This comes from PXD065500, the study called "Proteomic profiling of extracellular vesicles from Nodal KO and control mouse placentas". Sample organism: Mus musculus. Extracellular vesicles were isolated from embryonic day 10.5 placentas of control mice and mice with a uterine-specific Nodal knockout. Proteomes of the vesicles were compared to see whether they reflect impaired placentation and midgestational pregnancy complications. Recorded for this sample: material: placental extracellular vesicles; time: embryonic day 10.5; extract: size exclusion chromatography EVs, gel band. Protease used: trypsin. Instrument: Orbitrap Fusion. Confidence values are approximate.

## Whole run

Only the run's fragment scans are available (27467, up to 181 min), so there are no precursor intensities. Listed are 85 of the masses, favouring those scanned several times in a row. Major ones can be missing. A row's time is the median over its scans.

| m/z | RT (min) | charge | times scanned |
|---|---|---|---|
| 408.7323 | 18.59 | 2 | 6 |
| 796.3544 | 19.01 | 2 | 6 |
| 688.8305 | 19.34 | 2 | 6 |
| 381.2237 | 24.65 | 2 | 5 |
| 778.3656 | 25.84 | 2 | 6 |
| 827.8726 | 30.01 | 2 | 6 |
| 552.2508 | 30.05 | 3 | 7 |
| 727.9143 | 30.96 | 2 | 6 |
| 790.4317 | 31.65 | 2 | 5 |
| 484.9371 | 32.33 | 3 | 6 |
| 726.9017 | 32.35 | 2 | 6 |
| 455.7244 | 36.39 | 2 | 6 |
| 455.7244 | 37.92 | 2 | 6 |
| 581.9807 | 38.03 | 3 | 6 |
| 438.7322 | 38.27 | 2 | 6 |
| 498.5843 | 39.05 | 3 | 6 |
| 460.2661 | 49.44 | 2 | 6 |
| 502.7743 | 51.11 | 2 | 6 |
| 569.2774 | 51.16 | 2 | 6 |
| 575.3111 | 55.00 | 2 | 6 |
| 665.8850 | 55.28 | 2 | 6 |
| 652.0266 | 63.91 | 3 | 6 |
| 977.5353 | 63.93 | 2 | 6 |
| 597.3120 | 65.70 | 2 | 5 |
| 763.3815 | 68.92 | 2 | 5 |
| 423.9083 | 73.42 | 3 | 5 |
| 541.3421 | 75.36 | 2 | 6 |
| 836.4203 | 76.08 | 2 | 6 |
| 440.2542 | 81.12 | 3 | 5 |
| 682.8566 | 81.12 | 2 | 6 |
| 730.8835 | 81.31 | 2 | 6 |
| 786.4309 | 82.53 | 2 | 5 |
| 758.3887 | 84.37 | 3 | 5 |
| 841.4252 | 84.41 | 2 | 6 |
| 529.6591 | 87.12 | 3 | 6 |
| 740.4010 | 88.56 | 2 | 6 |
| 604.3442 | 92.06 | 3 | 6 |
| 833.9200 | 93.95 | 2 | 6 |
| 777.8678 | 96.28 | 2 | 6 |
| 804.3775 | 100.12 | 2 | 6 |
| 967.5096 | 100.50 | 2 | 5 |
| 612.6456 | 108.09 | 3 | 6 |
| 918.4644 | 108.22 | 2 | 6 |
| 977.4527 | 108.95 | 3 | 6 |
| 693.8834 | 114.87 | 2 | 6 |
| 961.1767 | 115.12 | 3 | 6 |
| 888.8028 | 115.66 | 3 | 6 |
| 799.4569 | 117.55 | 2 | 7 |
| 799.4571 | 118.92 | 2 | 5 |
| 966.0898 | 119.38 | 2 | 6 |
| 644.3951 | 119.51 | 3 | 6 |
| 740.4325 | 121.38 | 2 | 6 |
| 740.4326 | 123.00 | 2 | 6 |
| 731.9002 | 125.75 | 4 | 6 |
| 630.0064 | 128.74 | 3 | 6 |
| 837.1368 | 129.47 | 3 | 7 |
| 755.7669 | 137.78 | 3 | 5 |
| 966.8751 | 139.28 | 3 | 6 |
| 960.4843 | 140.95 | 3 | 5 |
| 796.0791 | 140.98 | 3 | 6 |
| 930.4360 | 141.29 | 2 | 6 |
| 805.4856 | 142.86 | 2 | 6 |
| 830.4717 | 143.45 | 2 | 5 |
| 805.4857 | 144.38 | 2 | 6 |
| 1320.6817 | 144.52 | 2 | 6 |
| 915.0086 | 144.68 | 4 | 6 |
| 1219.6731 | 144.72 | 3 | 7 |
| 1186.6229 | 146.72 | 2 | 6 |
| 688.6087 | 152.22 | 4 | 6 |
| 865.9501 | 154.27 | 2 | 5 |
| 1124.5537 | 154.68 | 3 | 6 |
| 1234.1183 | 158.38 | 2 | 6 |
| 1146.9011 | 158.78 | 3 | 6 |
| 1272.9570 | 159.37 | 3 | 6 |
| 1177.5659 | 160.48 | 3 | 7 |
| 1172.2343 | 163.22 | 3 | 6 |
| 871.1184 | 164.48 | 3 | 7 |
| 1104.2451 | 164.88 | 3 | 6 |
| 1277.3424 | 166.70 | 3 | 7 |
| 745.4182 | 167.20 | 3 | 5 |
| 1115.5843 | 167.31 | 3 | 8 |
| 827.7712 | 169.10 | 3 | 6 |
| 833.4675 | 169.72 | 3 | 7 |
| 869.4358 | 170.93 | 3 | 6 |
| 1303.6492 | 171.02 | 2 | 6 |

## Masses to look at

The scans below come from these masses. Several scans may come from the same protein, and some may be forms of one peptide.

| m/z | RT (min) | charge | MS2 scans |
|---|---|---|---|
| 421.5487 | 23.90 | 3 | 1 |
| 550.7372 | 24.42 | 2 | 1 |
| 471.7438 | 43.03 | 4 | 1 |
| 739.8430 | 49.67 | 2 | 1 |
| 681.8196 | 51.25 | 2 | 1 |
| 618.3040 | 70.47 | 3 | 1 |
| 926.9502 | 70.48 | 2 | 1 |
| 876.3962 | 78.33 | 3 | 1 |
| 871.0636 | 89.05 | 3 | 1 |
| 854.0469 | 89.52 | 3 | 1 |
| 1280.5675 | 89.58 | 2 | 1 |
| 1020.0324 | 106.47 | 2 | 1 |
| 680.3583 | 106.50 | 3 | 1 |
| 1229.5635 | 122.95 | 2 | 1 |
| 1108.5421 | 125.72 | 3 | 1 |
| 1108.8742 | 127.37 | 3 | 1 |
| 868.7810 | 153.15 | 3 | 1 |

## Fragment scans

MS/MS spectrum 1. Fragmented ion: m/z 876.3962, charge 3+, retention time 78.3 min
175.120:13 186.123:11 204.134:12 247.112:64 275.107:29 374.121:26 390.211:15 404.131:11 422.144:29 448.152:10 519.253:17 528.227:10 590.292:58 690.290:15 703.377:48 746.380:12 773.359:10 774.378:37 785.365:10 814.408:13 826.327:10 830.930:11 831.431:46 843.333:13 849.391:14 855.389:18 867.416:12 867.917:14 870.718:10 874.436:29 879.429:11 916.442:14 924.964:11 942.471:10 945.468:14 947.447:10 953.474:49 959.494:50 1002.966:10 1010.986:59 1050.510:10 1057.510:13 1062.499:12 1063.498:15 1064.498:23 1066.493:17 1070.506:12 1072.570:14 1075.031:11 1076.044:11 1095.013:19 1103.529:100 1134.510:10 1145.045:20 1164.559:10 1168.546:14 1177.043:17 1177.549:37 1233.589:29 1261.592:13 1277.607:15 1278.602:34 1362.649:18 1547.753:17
Annotation:
175.120: y1 +R
390.211: y3 +NT
519.253: y4 +E
590.292: y5 +A
703.377: y6 +L
831.431: y7 +Q
959.494: y8 +Q
1072.570: y9 +I
1233.589: y10 +C[+58.0055]
1362.649: y11 +E
1547.753: y13 +GK
774.378: y13^2
830.930: y14^2 +L
874.436: y15^2 +S
924.964: y16^2 +T
953.474: y17^2 +G
1010.986: y18^2 +D
1075.031: y19^2 +Q
1103.529: y20^2 +G
1177.043: y21^2 +M[+15.9949]
275.107: b2 +C[+58.0055]I
422.144: b3 +M[+15.9949]
814.408: y7-NH3
942.471: y8-NH3
916.442: y16-NH3^2
1066.493: y19-NH3^2
1095.013: y20-NH3^2
1145.045: y21-CH4SO^2
1168.546: y21-NH3^2
404.131: b3-H2O
826.327: b15-NH3^2
247.112: a2
870.718: precursor-NH3^3
186.123: internal-GK
448.152: internal-M[+15.9949]GQD
1177.549: y21^2 13C
Sequence: C[+58.0055]IM[+15.9949]GQDGTSLGKEC[+58.0055]IQQLAENTR
Estimated probability: 90%

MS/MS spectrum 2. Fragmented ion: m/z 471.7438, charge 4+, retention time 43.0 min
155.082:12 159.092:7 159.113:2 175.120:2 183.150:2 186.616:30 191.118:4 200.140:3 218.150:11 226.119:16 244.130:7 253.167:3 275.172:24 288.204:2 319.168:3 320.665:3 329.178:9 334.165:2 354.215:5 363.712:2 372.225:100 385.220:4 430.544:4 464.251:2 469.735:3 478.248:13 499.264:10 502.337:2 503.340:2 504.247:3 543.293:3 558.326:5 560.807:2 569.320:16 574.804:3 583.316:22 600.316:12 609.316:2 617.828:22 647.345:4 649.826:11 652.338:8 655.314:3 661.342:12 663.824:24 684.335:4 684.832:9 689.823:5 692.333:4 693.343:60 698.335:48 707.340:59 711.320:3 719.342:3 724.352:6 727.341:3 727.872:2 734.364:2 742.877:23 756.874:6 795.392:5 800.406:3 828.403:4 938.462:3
Annotation:
218.150: y2 +AK
275.172: y3 +G
372.225: y4 +P
186.616: y4^2
558.326: y6 +SV
719.342: y7 +C[+58.0055]
543.293: y10^2 +RPI
600.316: y11^2 +N
385.220: b3 +IRD
499.264: b4 +N
478.248: b7^2 +WNR
319.168: b7^3
583.316: b9^2 +PI
663.824: b10^2 +C[+58.0055]
707.340: b11^2 +S
756.874: b12^2 +V
200.140: y2-H2O
354.215: y4-H2O
253.167: b2-NH3
938.462: b7-NH3
469.735: b7-NH3^2
574.804: b9-NH3^2
655.314: b10-NH3^2
698.335: b11-H2O^2
155.082: internal-PG
226.119: internal-PGA
159.092: W immonium
Sequence: IRDNWNRPIC[+58.0055]SVPGAK
Estimated probability: 90%

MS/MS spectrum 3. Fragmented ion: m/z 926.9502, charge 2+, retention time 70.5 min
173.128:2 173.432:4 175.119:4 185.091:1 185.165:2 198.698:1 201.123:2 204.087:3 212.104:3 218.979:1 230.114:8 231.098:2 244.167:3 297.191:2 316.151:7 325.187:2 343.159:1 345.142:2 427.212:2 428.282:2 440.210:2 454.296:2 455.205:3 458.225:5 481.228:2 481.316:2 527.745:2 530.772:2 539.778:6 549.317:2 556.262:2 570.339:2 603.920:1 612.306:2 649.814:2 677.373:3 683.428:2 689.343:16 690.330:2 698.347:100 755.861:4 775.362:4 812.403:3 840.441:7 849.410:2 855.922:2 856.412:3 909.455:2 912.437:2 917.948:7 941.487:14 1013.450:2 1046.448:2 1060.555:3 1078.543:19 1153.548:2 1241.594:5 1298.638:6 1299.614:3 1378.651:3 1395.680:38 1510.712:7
Annotation:
175.119: y1 +R
549.317: y4 +NFL
677.373: y5 +Q
840.441: y6 +Y
941.487: y7 +T
1078.543: y8 +H
539.778: y8^2
1241.594: y9 +Y
1298.638: y10 +G
649.814: y10^2
1395.680: y11 +P
698.347: y11^2
1510.712: y12 +D
755.861: y12^2
812.403: y13^2 +L
855.922: y14^2 +S
230.114: b3 +AAS
458.225: b5 +LD
612.306: b7 +PG
775.362: b8 +Y
912.437: b9 +H
1060.555: y8-H2O
530.772: y8-H2O^2
1378.651: y11-NH3
689.343: y11-H2O^2
212.104: b3-H2O
325.187: b4-H2O
440.210: b5-H2O
917.948: precursor-H2O^2
173.128: internal-SL-CO
201.123: internal-SL
316.151: internal-SLD
455.205: internal-PGYH
856.412: y14^2 13C
Sequence: AASLDPGYHTYQNFLR
Estimated probability: 99%

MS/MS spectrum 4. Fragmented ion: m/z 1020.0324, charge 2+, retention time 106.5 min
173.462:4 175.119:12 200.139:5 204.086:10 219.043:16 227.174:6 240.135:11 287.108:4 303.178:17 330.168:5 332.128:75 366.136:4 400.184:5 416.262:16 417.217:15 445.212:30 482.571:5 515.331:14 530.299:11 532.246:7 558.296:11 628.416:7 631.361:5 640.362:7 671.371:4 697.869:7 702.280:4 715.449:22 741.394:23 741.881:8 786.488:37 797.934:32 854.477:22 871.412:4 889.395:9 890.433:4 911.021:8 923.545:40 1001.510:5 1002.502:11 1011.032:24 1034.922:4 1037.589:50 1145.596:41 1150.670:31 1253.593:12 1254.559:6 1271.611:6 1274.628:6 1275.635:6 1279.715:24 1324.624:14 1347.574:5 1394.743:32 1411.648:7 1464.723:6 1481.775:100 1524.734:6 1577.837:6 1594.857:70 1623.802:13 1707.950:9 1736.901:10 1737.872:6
Annotation:
175.119: y1 +R
303.178: y3 +GA
416.262: y4 +L
515.331: y5 +V
628.416: y6 +L
715.449: y7 +S
786.488: y8 +A
923.545: y9 +H
1037.589: y10 +N
1150.670: y11 +L
1279.715: y12 +E
640.362: y12^2
1394.743: y13 +D
697.869: y13^2
1481.775: y14 +S
741.394: y14^2
1594.857: y15 +L
797.934: y15^2
1707.950: y16 +I
854.477: y16^2
911.021: y17^2 +L
219.043: b2 +GC[+58.0055]
332.128: b3 +L
445.212: b4 +I
558.296: b5 +L
889.395: b8 +SDE
1253.593: b11 +LNH
1324.624: b12 +A
1411.648: b13 +S
1524.734: b14 +L
1623.802: b15 +V
1736.901: b16 +L
631.361: y12-H2O^2
1577.837: y15-NH3
417.217: a4
530.299: a5
1011.032: precursor-H2O^2
227.174: internal-LI
Sequence: GC[+58.0055]LILSDELNHASLVLGAR
Estimated probability: 90%

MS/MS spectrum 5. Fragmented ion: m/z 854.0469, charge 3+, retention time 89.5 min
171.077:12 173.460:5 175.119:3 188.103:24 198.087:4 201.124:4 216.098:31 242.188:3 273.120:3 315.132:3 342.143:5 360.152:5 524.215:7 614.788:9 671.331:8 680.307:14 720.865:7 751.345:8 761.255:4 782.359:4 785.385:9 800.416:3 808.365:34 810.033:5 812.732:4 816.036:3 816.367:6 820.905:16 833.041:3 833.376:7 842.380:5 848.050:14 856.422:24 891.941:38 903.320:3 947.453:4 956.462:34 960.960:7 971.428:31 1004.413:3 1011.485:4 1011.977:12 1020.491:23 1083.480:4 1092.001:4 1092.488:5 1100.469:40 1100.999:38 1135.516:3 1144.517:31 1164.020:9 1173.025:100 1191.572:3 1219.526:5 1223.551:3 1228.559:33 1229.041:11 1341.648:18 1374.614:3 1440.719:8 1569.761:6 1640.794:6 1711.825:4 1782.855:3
Annotation:
175.119: y1 +R
524.215: y4 +C[+58.0055]ST
680.307: y6 +GV
751.345: y7 +A
808.365: y8 +G
971.428: y9 +Y
1100.469: y10 +E
1228.559: y11 +K
614.788: y11^2
1341.648: y12 +L
671.331: y12^2
1440.719: y13 +V
720.865: y13^2
1569.761: y14 +E
785.385: y14^2
1640.794: y15 +A
820.905: y15^2
1711.825: y16 +A
856.422: y16^2
891.941: y17^2 +A
956.462: y18^2 +E
1020.491: y19^2 +Q
1100.999: y20^2 +C[+58.0055]
1144.517: y21^2 +S
1173.025: y22^2 +G
782.359: y22^3
1223.551: y23^2 +T
816.036: y23^3
216.098: b2 +NT
273.120: b3 +G
360.152: b4 +S
947.453: y18-H2O^2
1011.485: y19-H2O^2
1011.977: y19-NH3^2
1092.001: y20-H2O^2
1092.488: y20-NH3^2
1135.516: y21-H2O^2
1164.020: y22-H2O^2
198.087: b2-H2O
342.143: b4-H2O
903.320: b9-NH3
188.103: a2
848.050: precursor-H2O^3
242.188: internal-LK
816.367: y23^3 13C
Sequence: NTGSC[+58.0055]QEAAAEVLKEYGAGVC[+58.0055]STR
Estimated probability: 90%

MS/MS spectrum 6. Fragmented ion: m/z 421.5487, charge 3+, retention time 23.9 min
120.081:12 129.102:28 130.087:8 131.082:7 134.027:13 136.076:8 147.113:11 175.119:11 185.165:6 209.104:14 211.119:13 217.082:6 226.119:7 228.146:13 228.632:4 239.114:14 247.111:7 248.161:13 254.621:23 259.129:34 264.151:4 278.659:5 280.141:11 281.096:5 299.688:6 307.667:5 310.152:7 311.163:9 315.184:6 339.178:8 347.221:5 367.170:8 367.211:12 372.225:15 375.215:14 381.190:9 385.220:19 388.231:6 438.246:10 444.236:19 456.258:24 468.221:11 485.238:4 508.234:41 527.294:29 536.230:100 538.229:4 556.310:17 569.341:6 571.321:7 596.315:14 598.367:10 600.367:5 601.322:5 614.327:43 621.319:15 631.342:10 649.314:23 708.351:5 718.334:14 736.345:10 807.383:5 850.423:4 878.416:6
Annotation:
147.113: y1 +K
248.161: y2 +T
385.220: y3 +H
456.258: y4 +A
228.632: y4^2
527.294: y5 +A
264.151: y5^2
614.327: y6 +S
307.667: y6^2
228.146: b2 +AR
375.215: b3 +F
536.230: b4 +C[+58.0055]
649.314: b5 +L
736.345: b6 +S
807.383: b7 +A
878.416: b8 +A
129.102: y1-H2O
130.087: y1-NH3
367.211: y3-H2O
438.246: y4-H2O
211.119: b2-NH3
718.334: b6-H2O
347.221: a3
508.234: a4
621.319: a5
708.351: a6
850.423: a8
209.104: internal-AH
239.114: internal-HT
280.141: internal-AAH
310.152: internal-AHT
367.170: internal-SAAH
381.190: internal-AAHT
120.081: F immonium
Sequence: ARFC[+58.0055]LSAAHTK
Estimated probability: 90%

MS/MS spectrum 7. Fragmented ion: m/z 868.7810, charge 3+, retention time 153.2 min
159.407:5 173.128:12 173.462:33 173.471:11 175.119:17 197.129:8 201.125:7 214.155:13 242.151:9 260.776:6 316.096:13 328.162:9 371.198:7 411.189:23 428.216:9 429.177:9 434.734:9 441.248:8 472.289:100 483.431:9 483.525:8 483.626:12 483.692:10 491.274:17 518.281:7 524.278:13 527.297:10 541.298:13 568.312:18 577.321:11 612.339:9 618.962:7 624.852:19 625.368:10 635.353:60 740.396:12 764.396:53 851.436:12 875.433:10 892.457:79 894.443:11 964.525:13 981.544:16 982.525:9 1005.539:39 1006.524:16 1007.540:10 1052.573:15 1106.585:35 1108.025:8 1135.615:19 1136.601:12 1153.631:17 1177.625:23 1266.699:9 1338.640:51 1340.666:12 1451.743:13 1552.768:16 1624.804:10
Annotation:
175.119: y1 +R
472.289: y4 +PSI
635.353: y5 +Y
764.396: y6 +E
892.457: y7 +Q
1005.539: y8 +L
1106.585: y9 +T
1177.625: y10 +A
1338.640: y11 +C[+58.0055]
1552.768: y13 +TL
242.151: b2 +QL
428.216: b4 +DA
541.298: b5 +L
612.339: b6 +A
740.396: b7 +Q
981.544: b9 +QI
1052.573: b10 +A
1153.631: b11 +T
1266.699: b12 +L
875.433: y7-NH3
411.189: b4-NH3
524.278: b5-NH3
851.436: b8-NH3
1135.615: b11-H2O
1136.601: b11-NH3
214.155: a2
173.128: internal-SI-CO
201.125: internal-SI
328.162: internal-AQQ
371.198: internal-LQE
441.248: internal-LAQQ
Sequence: QLDALAQQIATLC[+58.0055]ATLQEYPSIR
Estimated probability: 90%

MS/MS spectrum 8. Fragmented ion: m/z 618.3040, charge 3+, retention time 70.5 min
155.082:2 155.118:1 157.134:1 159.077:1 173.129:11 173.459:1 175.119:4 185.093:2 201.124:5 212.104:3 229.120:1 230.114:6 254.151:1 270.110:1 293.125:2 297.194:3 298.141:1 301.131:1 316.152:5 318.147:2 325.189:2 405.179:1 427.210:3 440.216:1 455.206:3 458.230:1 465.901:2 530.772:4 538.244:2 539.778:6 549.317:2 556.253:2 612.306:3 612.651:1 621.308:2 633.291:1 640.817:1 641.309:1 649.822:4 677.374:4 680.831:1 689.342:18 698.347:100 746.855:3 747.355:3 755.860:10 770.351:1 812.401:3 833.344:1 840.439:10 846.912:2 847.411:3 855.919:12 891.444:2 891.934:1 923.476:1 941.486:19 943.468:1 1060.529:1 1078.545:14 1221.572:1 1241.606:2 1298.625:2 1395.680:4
Same neutral mass as scan 3, in a different charge state and at about the same time. The peaks in common include scan 3's y9, y10, y10^2, y11, y11^2, y12^2, y13^2 and y14^2.
Annotation:
175.119: y1 +R
549.317: y4 +NFL
677.374: y5 +Q
840.439: y6 +Y
941.486: y7 +T
1078.545: y8 +H
539.778: y8^2
1241.606: y9 +Y
621.308: y9^2
1298.625: y10 +G
649.822: y10^2
1395.680: y11 +P
698.347: y11^2
755.860: y12^2 +D
812.401: y13^2 +L
855.919: y14^2 +S
891.444: y15^2 +A
230.114: b3 +AAS
458.230: b5 +LD
612.306: b7 +PG
923.476: y7-H2O
1060.529: y8-H2O
530.772: y8-H2O^2
640.817: y10-H2O^2
641.309: y10-NH3^2
689.342: y11-H2O^2
746.855: y12-H2O^2
846.912: y14-H2O^2
847.411: y14-NH3^2
212.104: b3-H2O
325.189: b4-H2O
440.216: b5-H2O
155.082: internal-PG
159.077: internal-AS
173.129: internal-SL-CO
201.124: internal-SL
229.120: internal-LD
270.110: internal-DPG
298.141: internal-SLD-H2O
301.131: internal-YH
316.152: internal-SLD
318.147: internal-PGY
455.206: internal-PGYH
556.253: internal-PGYHT
747.355: y12-H2O^2 13C
891.934: y15^2 13C
Sequence: AASLDPGYHTYQNFLR
Estimated probability: 99%

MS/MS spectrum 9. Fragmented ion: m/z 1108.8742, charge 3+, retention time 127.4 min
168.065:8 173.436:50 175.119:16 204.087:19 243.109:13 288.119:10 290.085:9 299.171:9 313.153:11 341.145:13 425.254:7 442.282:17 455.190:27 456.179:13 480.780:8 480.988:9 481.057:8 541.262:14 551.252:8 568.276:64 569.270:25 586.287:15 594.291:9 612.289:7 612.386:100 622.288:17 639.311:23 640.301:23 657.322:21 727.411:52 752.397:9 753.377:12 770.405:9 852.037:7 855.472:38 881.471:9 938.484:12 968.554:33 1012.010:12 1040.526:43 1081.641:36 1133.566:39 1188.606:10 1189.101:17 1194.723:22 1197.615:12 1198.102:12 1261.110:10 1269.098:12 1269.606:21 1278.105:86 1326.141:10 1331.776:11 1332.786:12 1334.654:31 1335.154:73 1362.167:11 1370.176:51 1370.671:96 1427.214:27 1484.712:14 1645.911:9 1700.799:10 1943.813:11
Annotation:
175.119: y1 +R
442.282: y4 +PAV
612.386: y6 +GL
727.411: y7 +N[+0.9840]
855.472: y8 +Q
968.554: y9 +L
1081.641: y10 +L
1194.723: y11 +L
1331.776: y12 +H
1645.911: y15 +EAN
938.484: y17^2 +DD
1012.010: y18^2 +F
1040.526: y19^2 +G
1133.566: y20^2 +W
1197.615: y21^2 +Q
1278.105: y22^2 +C[+58.0055]
1334.654: y23^2 +I
1370.176: y24^2 +A
288.119: b3 +ETG
586.287: b6 +ANL
657.322: b7 +A
770.405: b8 +I
425.254: y4-NH3
1188.606: y21-H2O^2
1189.101: y21-NH3^2
1269.098: y22-H2O^2
1269.606: y22-NH3^2
1326.141: y23-NH3^2
341.145: b4-H2O
455.190: b5-H2O
456.179: b5-NH3
568.276: b6-H2O
639.311: b7-H2O
640.301: b7-NH3
752.397: b8-H2O
753.377: b8-NH3
243.109: internal-GAN
290.085: internal-C[+58.0055]Q
299.171: internal-ANL
569.270: b6-H2O 13C
1198.102: y21^2 13C
1332.786: y12 13C
1335.154: y23^2 13C
1370.671: y24^2 13C
Sequence: ETGANLAIC[+58.0055]QWGFDDEANHLLLQN[+0.9840]GLPAVR
Estimated probability: 90%

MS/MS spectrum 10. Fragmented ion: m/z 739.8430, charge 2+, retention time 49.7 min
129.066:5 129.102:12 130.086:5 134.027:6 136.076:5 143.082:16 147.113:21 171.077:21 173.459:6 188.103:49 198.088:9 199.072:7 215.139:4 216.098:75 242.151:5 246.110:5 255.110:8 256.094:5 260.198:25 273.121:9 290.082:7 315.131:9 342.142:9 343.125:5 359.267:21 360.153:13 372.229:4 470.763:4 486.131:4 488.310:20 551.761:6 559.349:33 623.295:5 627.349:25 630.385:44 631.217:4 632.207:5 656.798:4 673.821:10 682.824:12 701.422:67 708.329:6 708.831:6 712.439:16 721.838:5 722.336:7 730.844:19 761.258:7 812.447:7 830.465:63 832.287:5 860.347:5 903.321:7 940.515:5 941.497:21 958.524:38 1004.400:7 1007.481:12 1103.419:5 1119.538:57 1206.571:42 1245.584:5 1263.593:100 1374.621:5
Relative to scan 5, this peptide measures about 1081.45 Da lighter. Recurring here: that scan's b2, b3 and b4. Moved by the same mass: scan 5's y11 to 147.113 (y1 here), y12 to 260.198 (y2 here), y13 to 359.267 (y3 here), y14 to 488.310 (y4 here), y15 to 559.349 (y5 here).
Annotation:
147.113: y1 +K
260.198: y2 +L
359.267: y3 +V
488.310: y4 +E
559.349: y5 +A
630.385: y6 +A
701.422: y7 +A
830.465: y8 +E
958.524: y9 +Q
1119.538: y10 +C[+58.0055]
1206.571: y11 +S
1263.593: y12 +G
682.824: y13^2 +T
216.098: b2 +NT
273.121: b3 +G
360.153: b4 +S
129.102: y1-H2O
130.086: y1-NH3
812.447: y8-H2O
940.515: y9-H2O
941.497: y9-NH3
470.763: y9-H2O^2
551.761: y10-NH3^2
1245.584: y12-H2O
623.295: y12-H2O^2
673.821: y13-H2O^2
198.088: b2-H2O
199.072: b2-NH3
255.110: b3-H2O
256.094: b3-NH3
342.142: b4-H2O
343.125: b4-NH3
631.217: b6-H2O
632.207: b6-NH3
832.287: b8-NH3
903.321: b9-NH3
188.103: a2
730.844: precursor-H2O^2
143.082: internal-AA
246.110: internal-TGS
290.082: internal-C[+58.0055]Q
Sequence: NTGSC[+58.0055]QEAAAEVLK
Estimated probability: 90%

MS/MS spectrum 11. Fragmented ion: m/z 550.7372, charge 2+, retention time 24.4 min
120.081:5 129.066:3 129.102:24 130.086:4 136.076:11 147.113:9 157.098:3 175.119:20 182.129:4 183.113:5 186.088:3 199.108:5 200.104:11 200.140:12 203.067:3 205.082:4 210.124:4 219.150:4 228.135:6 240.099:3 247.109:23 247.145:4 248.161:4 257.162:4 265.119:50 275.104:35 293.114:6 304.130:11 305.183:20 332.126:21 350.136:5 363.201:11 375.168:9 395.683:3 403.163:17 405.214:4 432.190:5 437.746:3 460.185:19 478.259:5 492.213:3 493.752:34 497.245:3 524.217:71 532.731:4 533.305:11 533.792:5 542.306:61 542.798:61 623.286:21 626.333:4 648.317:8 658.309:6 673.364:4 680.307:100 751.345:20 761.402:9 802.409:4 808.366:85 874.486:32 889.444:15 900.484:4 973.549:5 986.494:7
Compared with scan 5, the neutral mass is about 1459.66 Da lighter. Shared peaks include scan 5's y1, y4, y6, y7 and y8.
Annotation:
175.119: y1 +R
363.201: y3 +ST
524.217: y4 +C[+58.0055]
623.286: y5 +V
680.307: y6 +G
751.345: y7 +A
808.366: y8 +G
293.114: b2 +EY
350.136: b3 +G
395.683: y8-H2O^2
275.104: b2-H2O
332.126: b3-H2O
403.163: b4-H2O
460.185: b5-H2O
265.119: a2
129.066: internal-GA
129.102: internal-GV-CO
157.098: internal-GV
186.088: internal-GAG
228.135: internal-AGV
136.076: Y immonium
Sequence: EYGAGVC[+58.0055]STR
Estimated probability: 90%

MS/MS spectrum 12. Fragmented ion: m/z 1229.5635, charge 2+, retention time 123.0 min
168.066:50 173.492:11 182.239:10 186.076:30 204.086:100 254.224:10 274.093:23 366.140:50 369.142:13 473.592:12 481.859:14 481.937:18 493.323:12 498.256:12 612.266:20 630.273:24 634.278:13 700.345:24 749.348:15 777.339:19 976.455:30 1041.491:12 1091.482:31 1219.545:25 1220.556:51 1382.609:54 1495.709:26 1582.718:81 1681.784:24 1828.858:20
Annotation:
700.345: y5
976.455: y7 +FE
1091.482: y8 +D
1219.545: y9 +Q
1382.609: y10 +Y
1495.709: y11 +L
1582.718: y12 +S
1681.784: y13 +V
1828.858: y14 +F
630.273: b5
777.339: b6 +F
369.142: b3-H2O
612.266: b5-H2O
749.348: a6
1220.556: precursor-H2O^2
Sequence: EEQKDFVSLYQDFENFYTR
Estimated probability: 99%

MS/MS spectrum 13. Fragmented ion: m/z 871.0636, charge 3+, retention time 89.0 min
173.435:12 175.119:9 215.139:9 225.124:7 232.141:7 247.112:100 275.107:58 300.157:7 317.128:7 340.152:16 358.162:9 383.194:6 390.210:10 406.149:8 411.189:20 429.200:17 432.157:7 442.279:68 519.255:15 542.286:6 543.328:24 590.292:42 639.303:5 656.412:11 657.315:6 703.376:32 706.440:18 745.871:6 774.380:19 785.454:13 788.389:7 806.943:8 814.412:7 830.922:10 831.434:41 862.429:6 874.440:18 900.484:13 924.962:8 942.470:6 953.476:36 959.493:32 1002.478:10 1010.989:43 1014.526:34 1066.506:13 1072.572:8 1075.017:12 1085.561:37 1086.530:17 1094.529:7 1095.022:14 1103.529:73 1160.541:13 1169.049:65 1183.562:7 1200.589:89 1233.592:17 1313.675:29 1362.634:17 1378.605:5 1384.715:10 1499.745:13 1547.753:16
Compared with scan 1, this peptide measures about 16.00 Da lighter. Shared peaks include scan 1's y13^2, y14^2, y15^2, y16^2, y17^2, y18^2, y19^2 and y20^2. Moved by the same mass, divided by the ion's charge: scan 1's b3 to 406.149, y21^2 to 1169.049.
Annotation:
175.119: y1 +R
390.210: y3 +NT
519.255: y4 +E
590.292: y5 +A
703.376: y6 +L
831.434: y7 +Q
959.493: y8 +Q
1072.572: y9 +I
1233.592: y10 +C[+58.0055]
1362.634: y11 +E
745.871: y12^2 +K
1547.753: y13 +G
774.380: y13^2
830.922: y14^2 +L
874.440: y15^2 +S
924.962: y16^2 +T
953.476: y17^2 +G
1010.989: y18^2 +D
1075.017: y19^2 +Q
1103.529: y20^2 +G
1169.049: y21^2 +M
275.107: b2 +C[+58.0055]I
406.149: b3 +M
1378.605: b13
814.412: y7-NH3
942.470: y8-NH3
1066.506: y19-NH3^2
1094.529: y20-H2O^2
1095.022: y20-NH3^2
1160.541: y21-NH3^2
247.112: a2
317.128: internal-MGQ
432.157: internal-MGQD
Sequence: C[+58.0055]IMGQDGTSLGKEC[+58.0055]IQQLAENTR
Estimated probability: 90%

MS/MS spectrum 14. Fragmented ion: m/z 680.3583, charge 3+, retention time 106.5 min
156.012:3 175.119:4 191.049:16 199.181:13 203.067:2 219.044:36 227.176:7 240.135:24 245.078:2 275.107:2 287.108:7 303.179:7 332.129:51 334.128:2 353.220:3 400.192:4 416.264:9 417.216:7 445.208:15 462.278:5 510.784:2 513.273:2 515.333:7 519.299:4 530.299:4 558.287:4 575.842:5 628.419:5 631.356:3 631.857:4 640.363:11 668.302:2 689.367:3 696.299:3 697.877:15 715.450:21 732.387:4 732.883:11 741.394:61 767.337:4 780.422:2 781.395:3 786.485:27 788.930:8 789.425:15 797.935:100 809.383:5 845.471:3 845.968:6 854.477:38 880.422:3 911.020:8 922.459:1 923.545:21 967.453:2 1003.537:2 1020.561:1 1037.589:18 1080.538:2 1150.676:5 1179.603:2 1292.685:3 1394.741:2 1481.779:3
Same neutral mass as scan 4, in a different charge state and at about the same time. Recurring here: that scan's y12^2, y13, y13^2, y14, y14^2, y15^2, y16^2 and y17^2.
Annotation:
175.119: y1 +R
303.179: y3 +GA
416.264: y4 +L
515.333: y5 +V
628.419: y6 +L
715.450: y7 +S
786.485: y8 +A
923.545: y9 +H
462.278: y9^2
1037.589: y10 +N
519.299: y10^2
1150.676: y11 +L
575.842: y11^2
640.363: y12^2 +E
1394.741: y13 +D
697.877: y13^2
1481.779: y14 +S
741.394: y14^2
797.935: y15^2 +L
854.477: y16^2 +I
911.020: y17^2 +L
219.044: b2 +GC[+58.0055]
332.129: b3 +L
1020.561: y10-NH3
510.784: y10-NH3^2
631.356: y12-H2O^2
689.367: y13-NH3^2
732.387: y14-H2O^2
732.883: y14-NH3^2
788.930: y15-H2O^2
789.425: y15-NH3^2
845.471: y16-H2O^2
845.968: y16-NH3^2
191.049: a2
199.181: internal-LI-CO
203.067: internal-SD
227.176: internal-LI
245.078: internal-DE
275.107: internal-C[+58.0055]L
631.857: y12-H2O^2 13C
Sequence: GC[+58.0055]LILSDELNHASLVLGAR
Estimated probability: 90%

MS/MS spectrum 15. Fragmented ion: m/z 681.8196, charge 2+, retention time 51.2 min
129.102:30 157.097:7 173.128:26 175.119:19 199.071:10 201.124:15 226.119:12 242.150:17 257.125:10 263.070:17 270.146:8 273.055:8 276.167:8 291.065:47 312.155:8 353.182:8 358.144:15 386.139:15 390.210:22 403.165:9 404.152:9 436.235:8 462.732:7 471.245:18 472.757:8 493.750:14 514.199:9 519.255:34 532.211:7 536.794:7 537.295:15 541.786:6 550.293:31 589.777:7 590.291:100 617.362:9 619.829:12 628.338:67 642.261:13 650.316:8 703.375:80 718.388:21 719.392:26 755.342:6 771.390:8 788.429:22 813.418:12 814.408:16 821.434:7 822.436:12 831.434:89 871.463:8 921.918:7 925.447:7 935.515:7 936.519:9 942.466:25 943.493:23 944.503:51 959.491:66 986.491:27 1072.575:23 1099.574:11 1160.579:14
Relative to scan 13, this peptide measures about 1248.54 Da lighter. Recurring here: that scan's y1, y3, y4, y5, y6, y7, y8 and y9.
Annotation:
175.119: y1 +R
276.167: y2 +T
390.210: y3 +N
519.255: y4 +E
590.291: y5 +A
703.375: y6 +L
831.434: y7 +Q
959.491: y8 +Q
1072.575: y9 +I
536.794: y9^2
291.065: b2 +EC[+58.0055]
404.152: b3 +I
532.211: b4 +Q
813.418: y7-H2O
814.408: y7-NH3
942.466: y8-NH3
471.245: y8-H2O^2
273.055: b2-H2O
386.139: b3-H2O
514.199: b4-H2O
642.261: b5-H2O
755.342: b6-H2O
263.070: a2
242.150: internal-IQ
257.125: internal-QQ
403.165: internal-C[+58.0055]IQ
Sequence: EC[+58.0055]IQQLAENTR
Estimated probability: 90%

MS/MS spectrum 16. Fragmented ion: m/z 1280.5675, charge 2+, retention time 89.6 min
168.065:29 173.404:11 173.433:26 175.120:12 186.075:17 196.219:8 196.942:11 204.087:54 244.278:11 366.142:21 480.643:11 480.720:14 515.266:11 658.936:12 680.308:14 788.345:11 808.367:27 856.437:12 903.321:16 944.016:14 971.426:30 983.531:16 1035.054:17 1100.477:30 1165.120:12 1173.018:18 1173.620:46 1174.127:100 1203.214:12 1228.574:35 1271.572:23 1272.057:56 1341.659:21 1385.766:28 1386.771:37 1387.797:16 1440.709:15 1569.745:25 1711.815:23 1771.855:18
The same neutral mass as scan 5, in a different charge state and at about the same time. The peaks in common include that scan's y10, y11, y12, y13, y14, y16, y16^2 and y22^2.
Annotation:
175.120: y1 +R
680.308: y6
808.367: y8 +GA
971.426: y9 +Y
1100.477: y10 +E
1228.574: y11 +K
1341.659: y12 +L
1440.709: y13 +V
1569.745: y14 +E
1711.815: y16 +AA
856.437: y16^2
1173.018: y22^2
903.321: b9-NH3
1271.572: precursor-H2O^2
1272.057: precursor-NH3^2
Sequence: NTGSC[+58.0055]QEAAAEVLKEYGAGVC[+58.0055]STR
Estimated probability: 90%

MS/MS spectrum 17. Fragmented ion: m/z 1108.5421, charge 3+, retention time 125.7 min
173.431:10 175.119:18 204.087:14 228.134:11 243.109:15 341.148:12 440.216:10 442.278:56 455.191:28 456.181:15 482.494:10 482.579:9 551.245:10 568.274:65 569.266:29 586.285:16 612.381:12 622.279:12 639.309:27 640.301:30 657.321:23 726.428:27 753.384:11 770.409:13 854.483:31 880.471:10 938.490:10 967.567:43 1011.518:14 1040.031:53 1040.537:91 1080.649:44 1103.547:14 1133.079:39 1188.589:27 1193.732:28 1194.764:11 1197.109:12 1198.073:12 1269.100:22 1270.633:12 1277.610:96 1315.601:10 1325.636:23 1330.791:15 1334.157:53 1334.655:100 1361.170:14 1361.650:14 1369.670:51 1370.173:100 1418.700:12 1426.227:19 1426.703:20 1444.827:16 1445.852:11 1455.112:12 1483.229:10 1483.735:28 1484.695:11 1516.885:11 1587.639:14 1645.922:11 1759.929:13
Relative to scan 9, this peptide measures about 1.00 Da lighter. Recurring here: scan 9's b6, b7, b8, y1, y4 and y6. Moved by the same mass: that scan's y7 to 726.428, y8 to 854.483, y9 to 967.567, y10 to 1080.649, y11 to 1193.732.
Annotation:
175.119: y1 +R
442.278: y4 +PAV
612.381: y6 +GL
726.428: y7 +N
854.483: y8 +Q
967.567: y9 +L
1080.649: y10 +L
1193.732: y11 +L
1330.791: y12 +H
1444.827: y13 +N
1759.929: y16 +DEA
880.471: y16^2
1011.518: y18^2 +FD
1040.031: y19^2 +G
1133.079: y20^2 +W
1197.109: y21^2 +Q
1277.610: y22^2 +C[+58.0055]
1334.157: y23^2 +I
1369.670: y24^2 +A
1426.227: y25^2 +L
1483.229: y26^2 +N
586.285: b6
657.321: b7 +A
770.409: b8 +I
1188.589: y21-NH3^2
1269.100: y22-NH3^2
1325.636: y23-NH3^2
1361.170: y24-NH3^2
341.148: b4-H2O
455.191: b5-H2O
456.181: b5-NH3
568.274: b6-H2O
569.266: b6-NH3
639.309: b7-H2O
640.301: b7-NH3
753.384: b8-NH3
228.134: internal-NL
243.109: internal-QN
1040.537: y19^2 13C
1334.655: y23^2 13C
1361.650: y24-NH3^2 13C
1370.173: y24^2 13C
1445.852: y13 13C
1483.735: y26^2 13C
Sequence: ETGANLAIC[+58.0055]QWGFDDEANHLLLQNGLPAVR
Estimated probability: 90%

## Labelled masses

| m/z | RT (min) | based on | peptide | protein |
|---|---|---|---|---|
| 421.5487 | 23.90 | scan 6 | ARFC[+58.0055]LSAAHTK | Sptlc2 |
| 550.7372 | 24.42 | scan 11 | EYGAGVC[+58.0055]STR | Sptlc2 |
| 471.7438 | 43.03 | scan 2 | IRDNWNRPIC[+58.0055]SVPGAK | Sptlc2 |
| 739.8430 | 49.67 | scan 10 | NTGSC[+58.0055]QEAAAEVLK | Sptlc2 |
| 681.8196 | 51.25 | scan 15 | EC[+58.0055]IQQLAENTR | Sptlc2 |
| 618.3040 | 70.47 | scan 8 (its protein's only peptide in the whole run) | AASLDPGYHTYQNFLR | Stra6 (rests on one peptide) |
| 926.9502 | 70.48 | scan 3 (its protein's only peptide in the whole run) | AASLDPGYHTYQNFLR | Stra6 (rests on one peptide) |
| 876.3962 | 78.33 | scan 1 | C[+58.0055]IM[+15.9949]GQDGTSLGKEC[+58.0055]IQQLAENTR | Sptlc2 |
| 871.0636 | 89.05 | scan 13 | C[+58.0055]IMGQDGTSLGKEC[+58.0055]IQQLAENTR | Sptlc2 |
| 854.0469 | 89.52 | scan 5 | NTGSC[+58.0055]QEAAAEVLKEYGAGVC[+58.0055]STR | Sptlc2 |
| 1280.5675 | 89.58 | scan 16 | NTGSC[+58.0055]QEAAAEVLKEYGAGVC[+58.0055]STR | Sptlc2 |
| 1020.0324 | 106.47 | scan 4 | GC[+58.0055]LILSDELNHASLVLGAR | Sptlc2 |
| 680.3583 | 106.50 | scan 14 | GC[+58.0055]LILSDELNHASLVLGAR | Sptlc2 |
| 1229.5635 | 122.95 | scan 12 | EEQKDFVSLYQDFENFYTR | Sptlc2 |
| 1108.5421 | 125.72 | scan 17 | ETGANLAIC[+58.0055]QWGFDDEANHLLLQNGLPAVR | Cct5 |
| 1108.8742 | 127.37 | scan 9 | ETGANLAIC[+58.0055]QWGFDDEANHLLLQN[+0.9840]GLPAVR | Cct5 |
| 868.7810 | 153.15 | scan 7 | QLDALAQQIATLC[+58.0055]ATLQEYPSIR | Stxbp2 |

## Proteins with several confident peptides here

- Scans 1, 2, 4, 5, 6, 10, 11, 12, 13, 14, 15 and 16: 9 peptides of Serine palmitoyltransferase 2 (Sptlc2, P97363). These scans cover residues 104-122, 128-143, 182-205, 251-269, 423-445 and 506-516 of its 560 residues.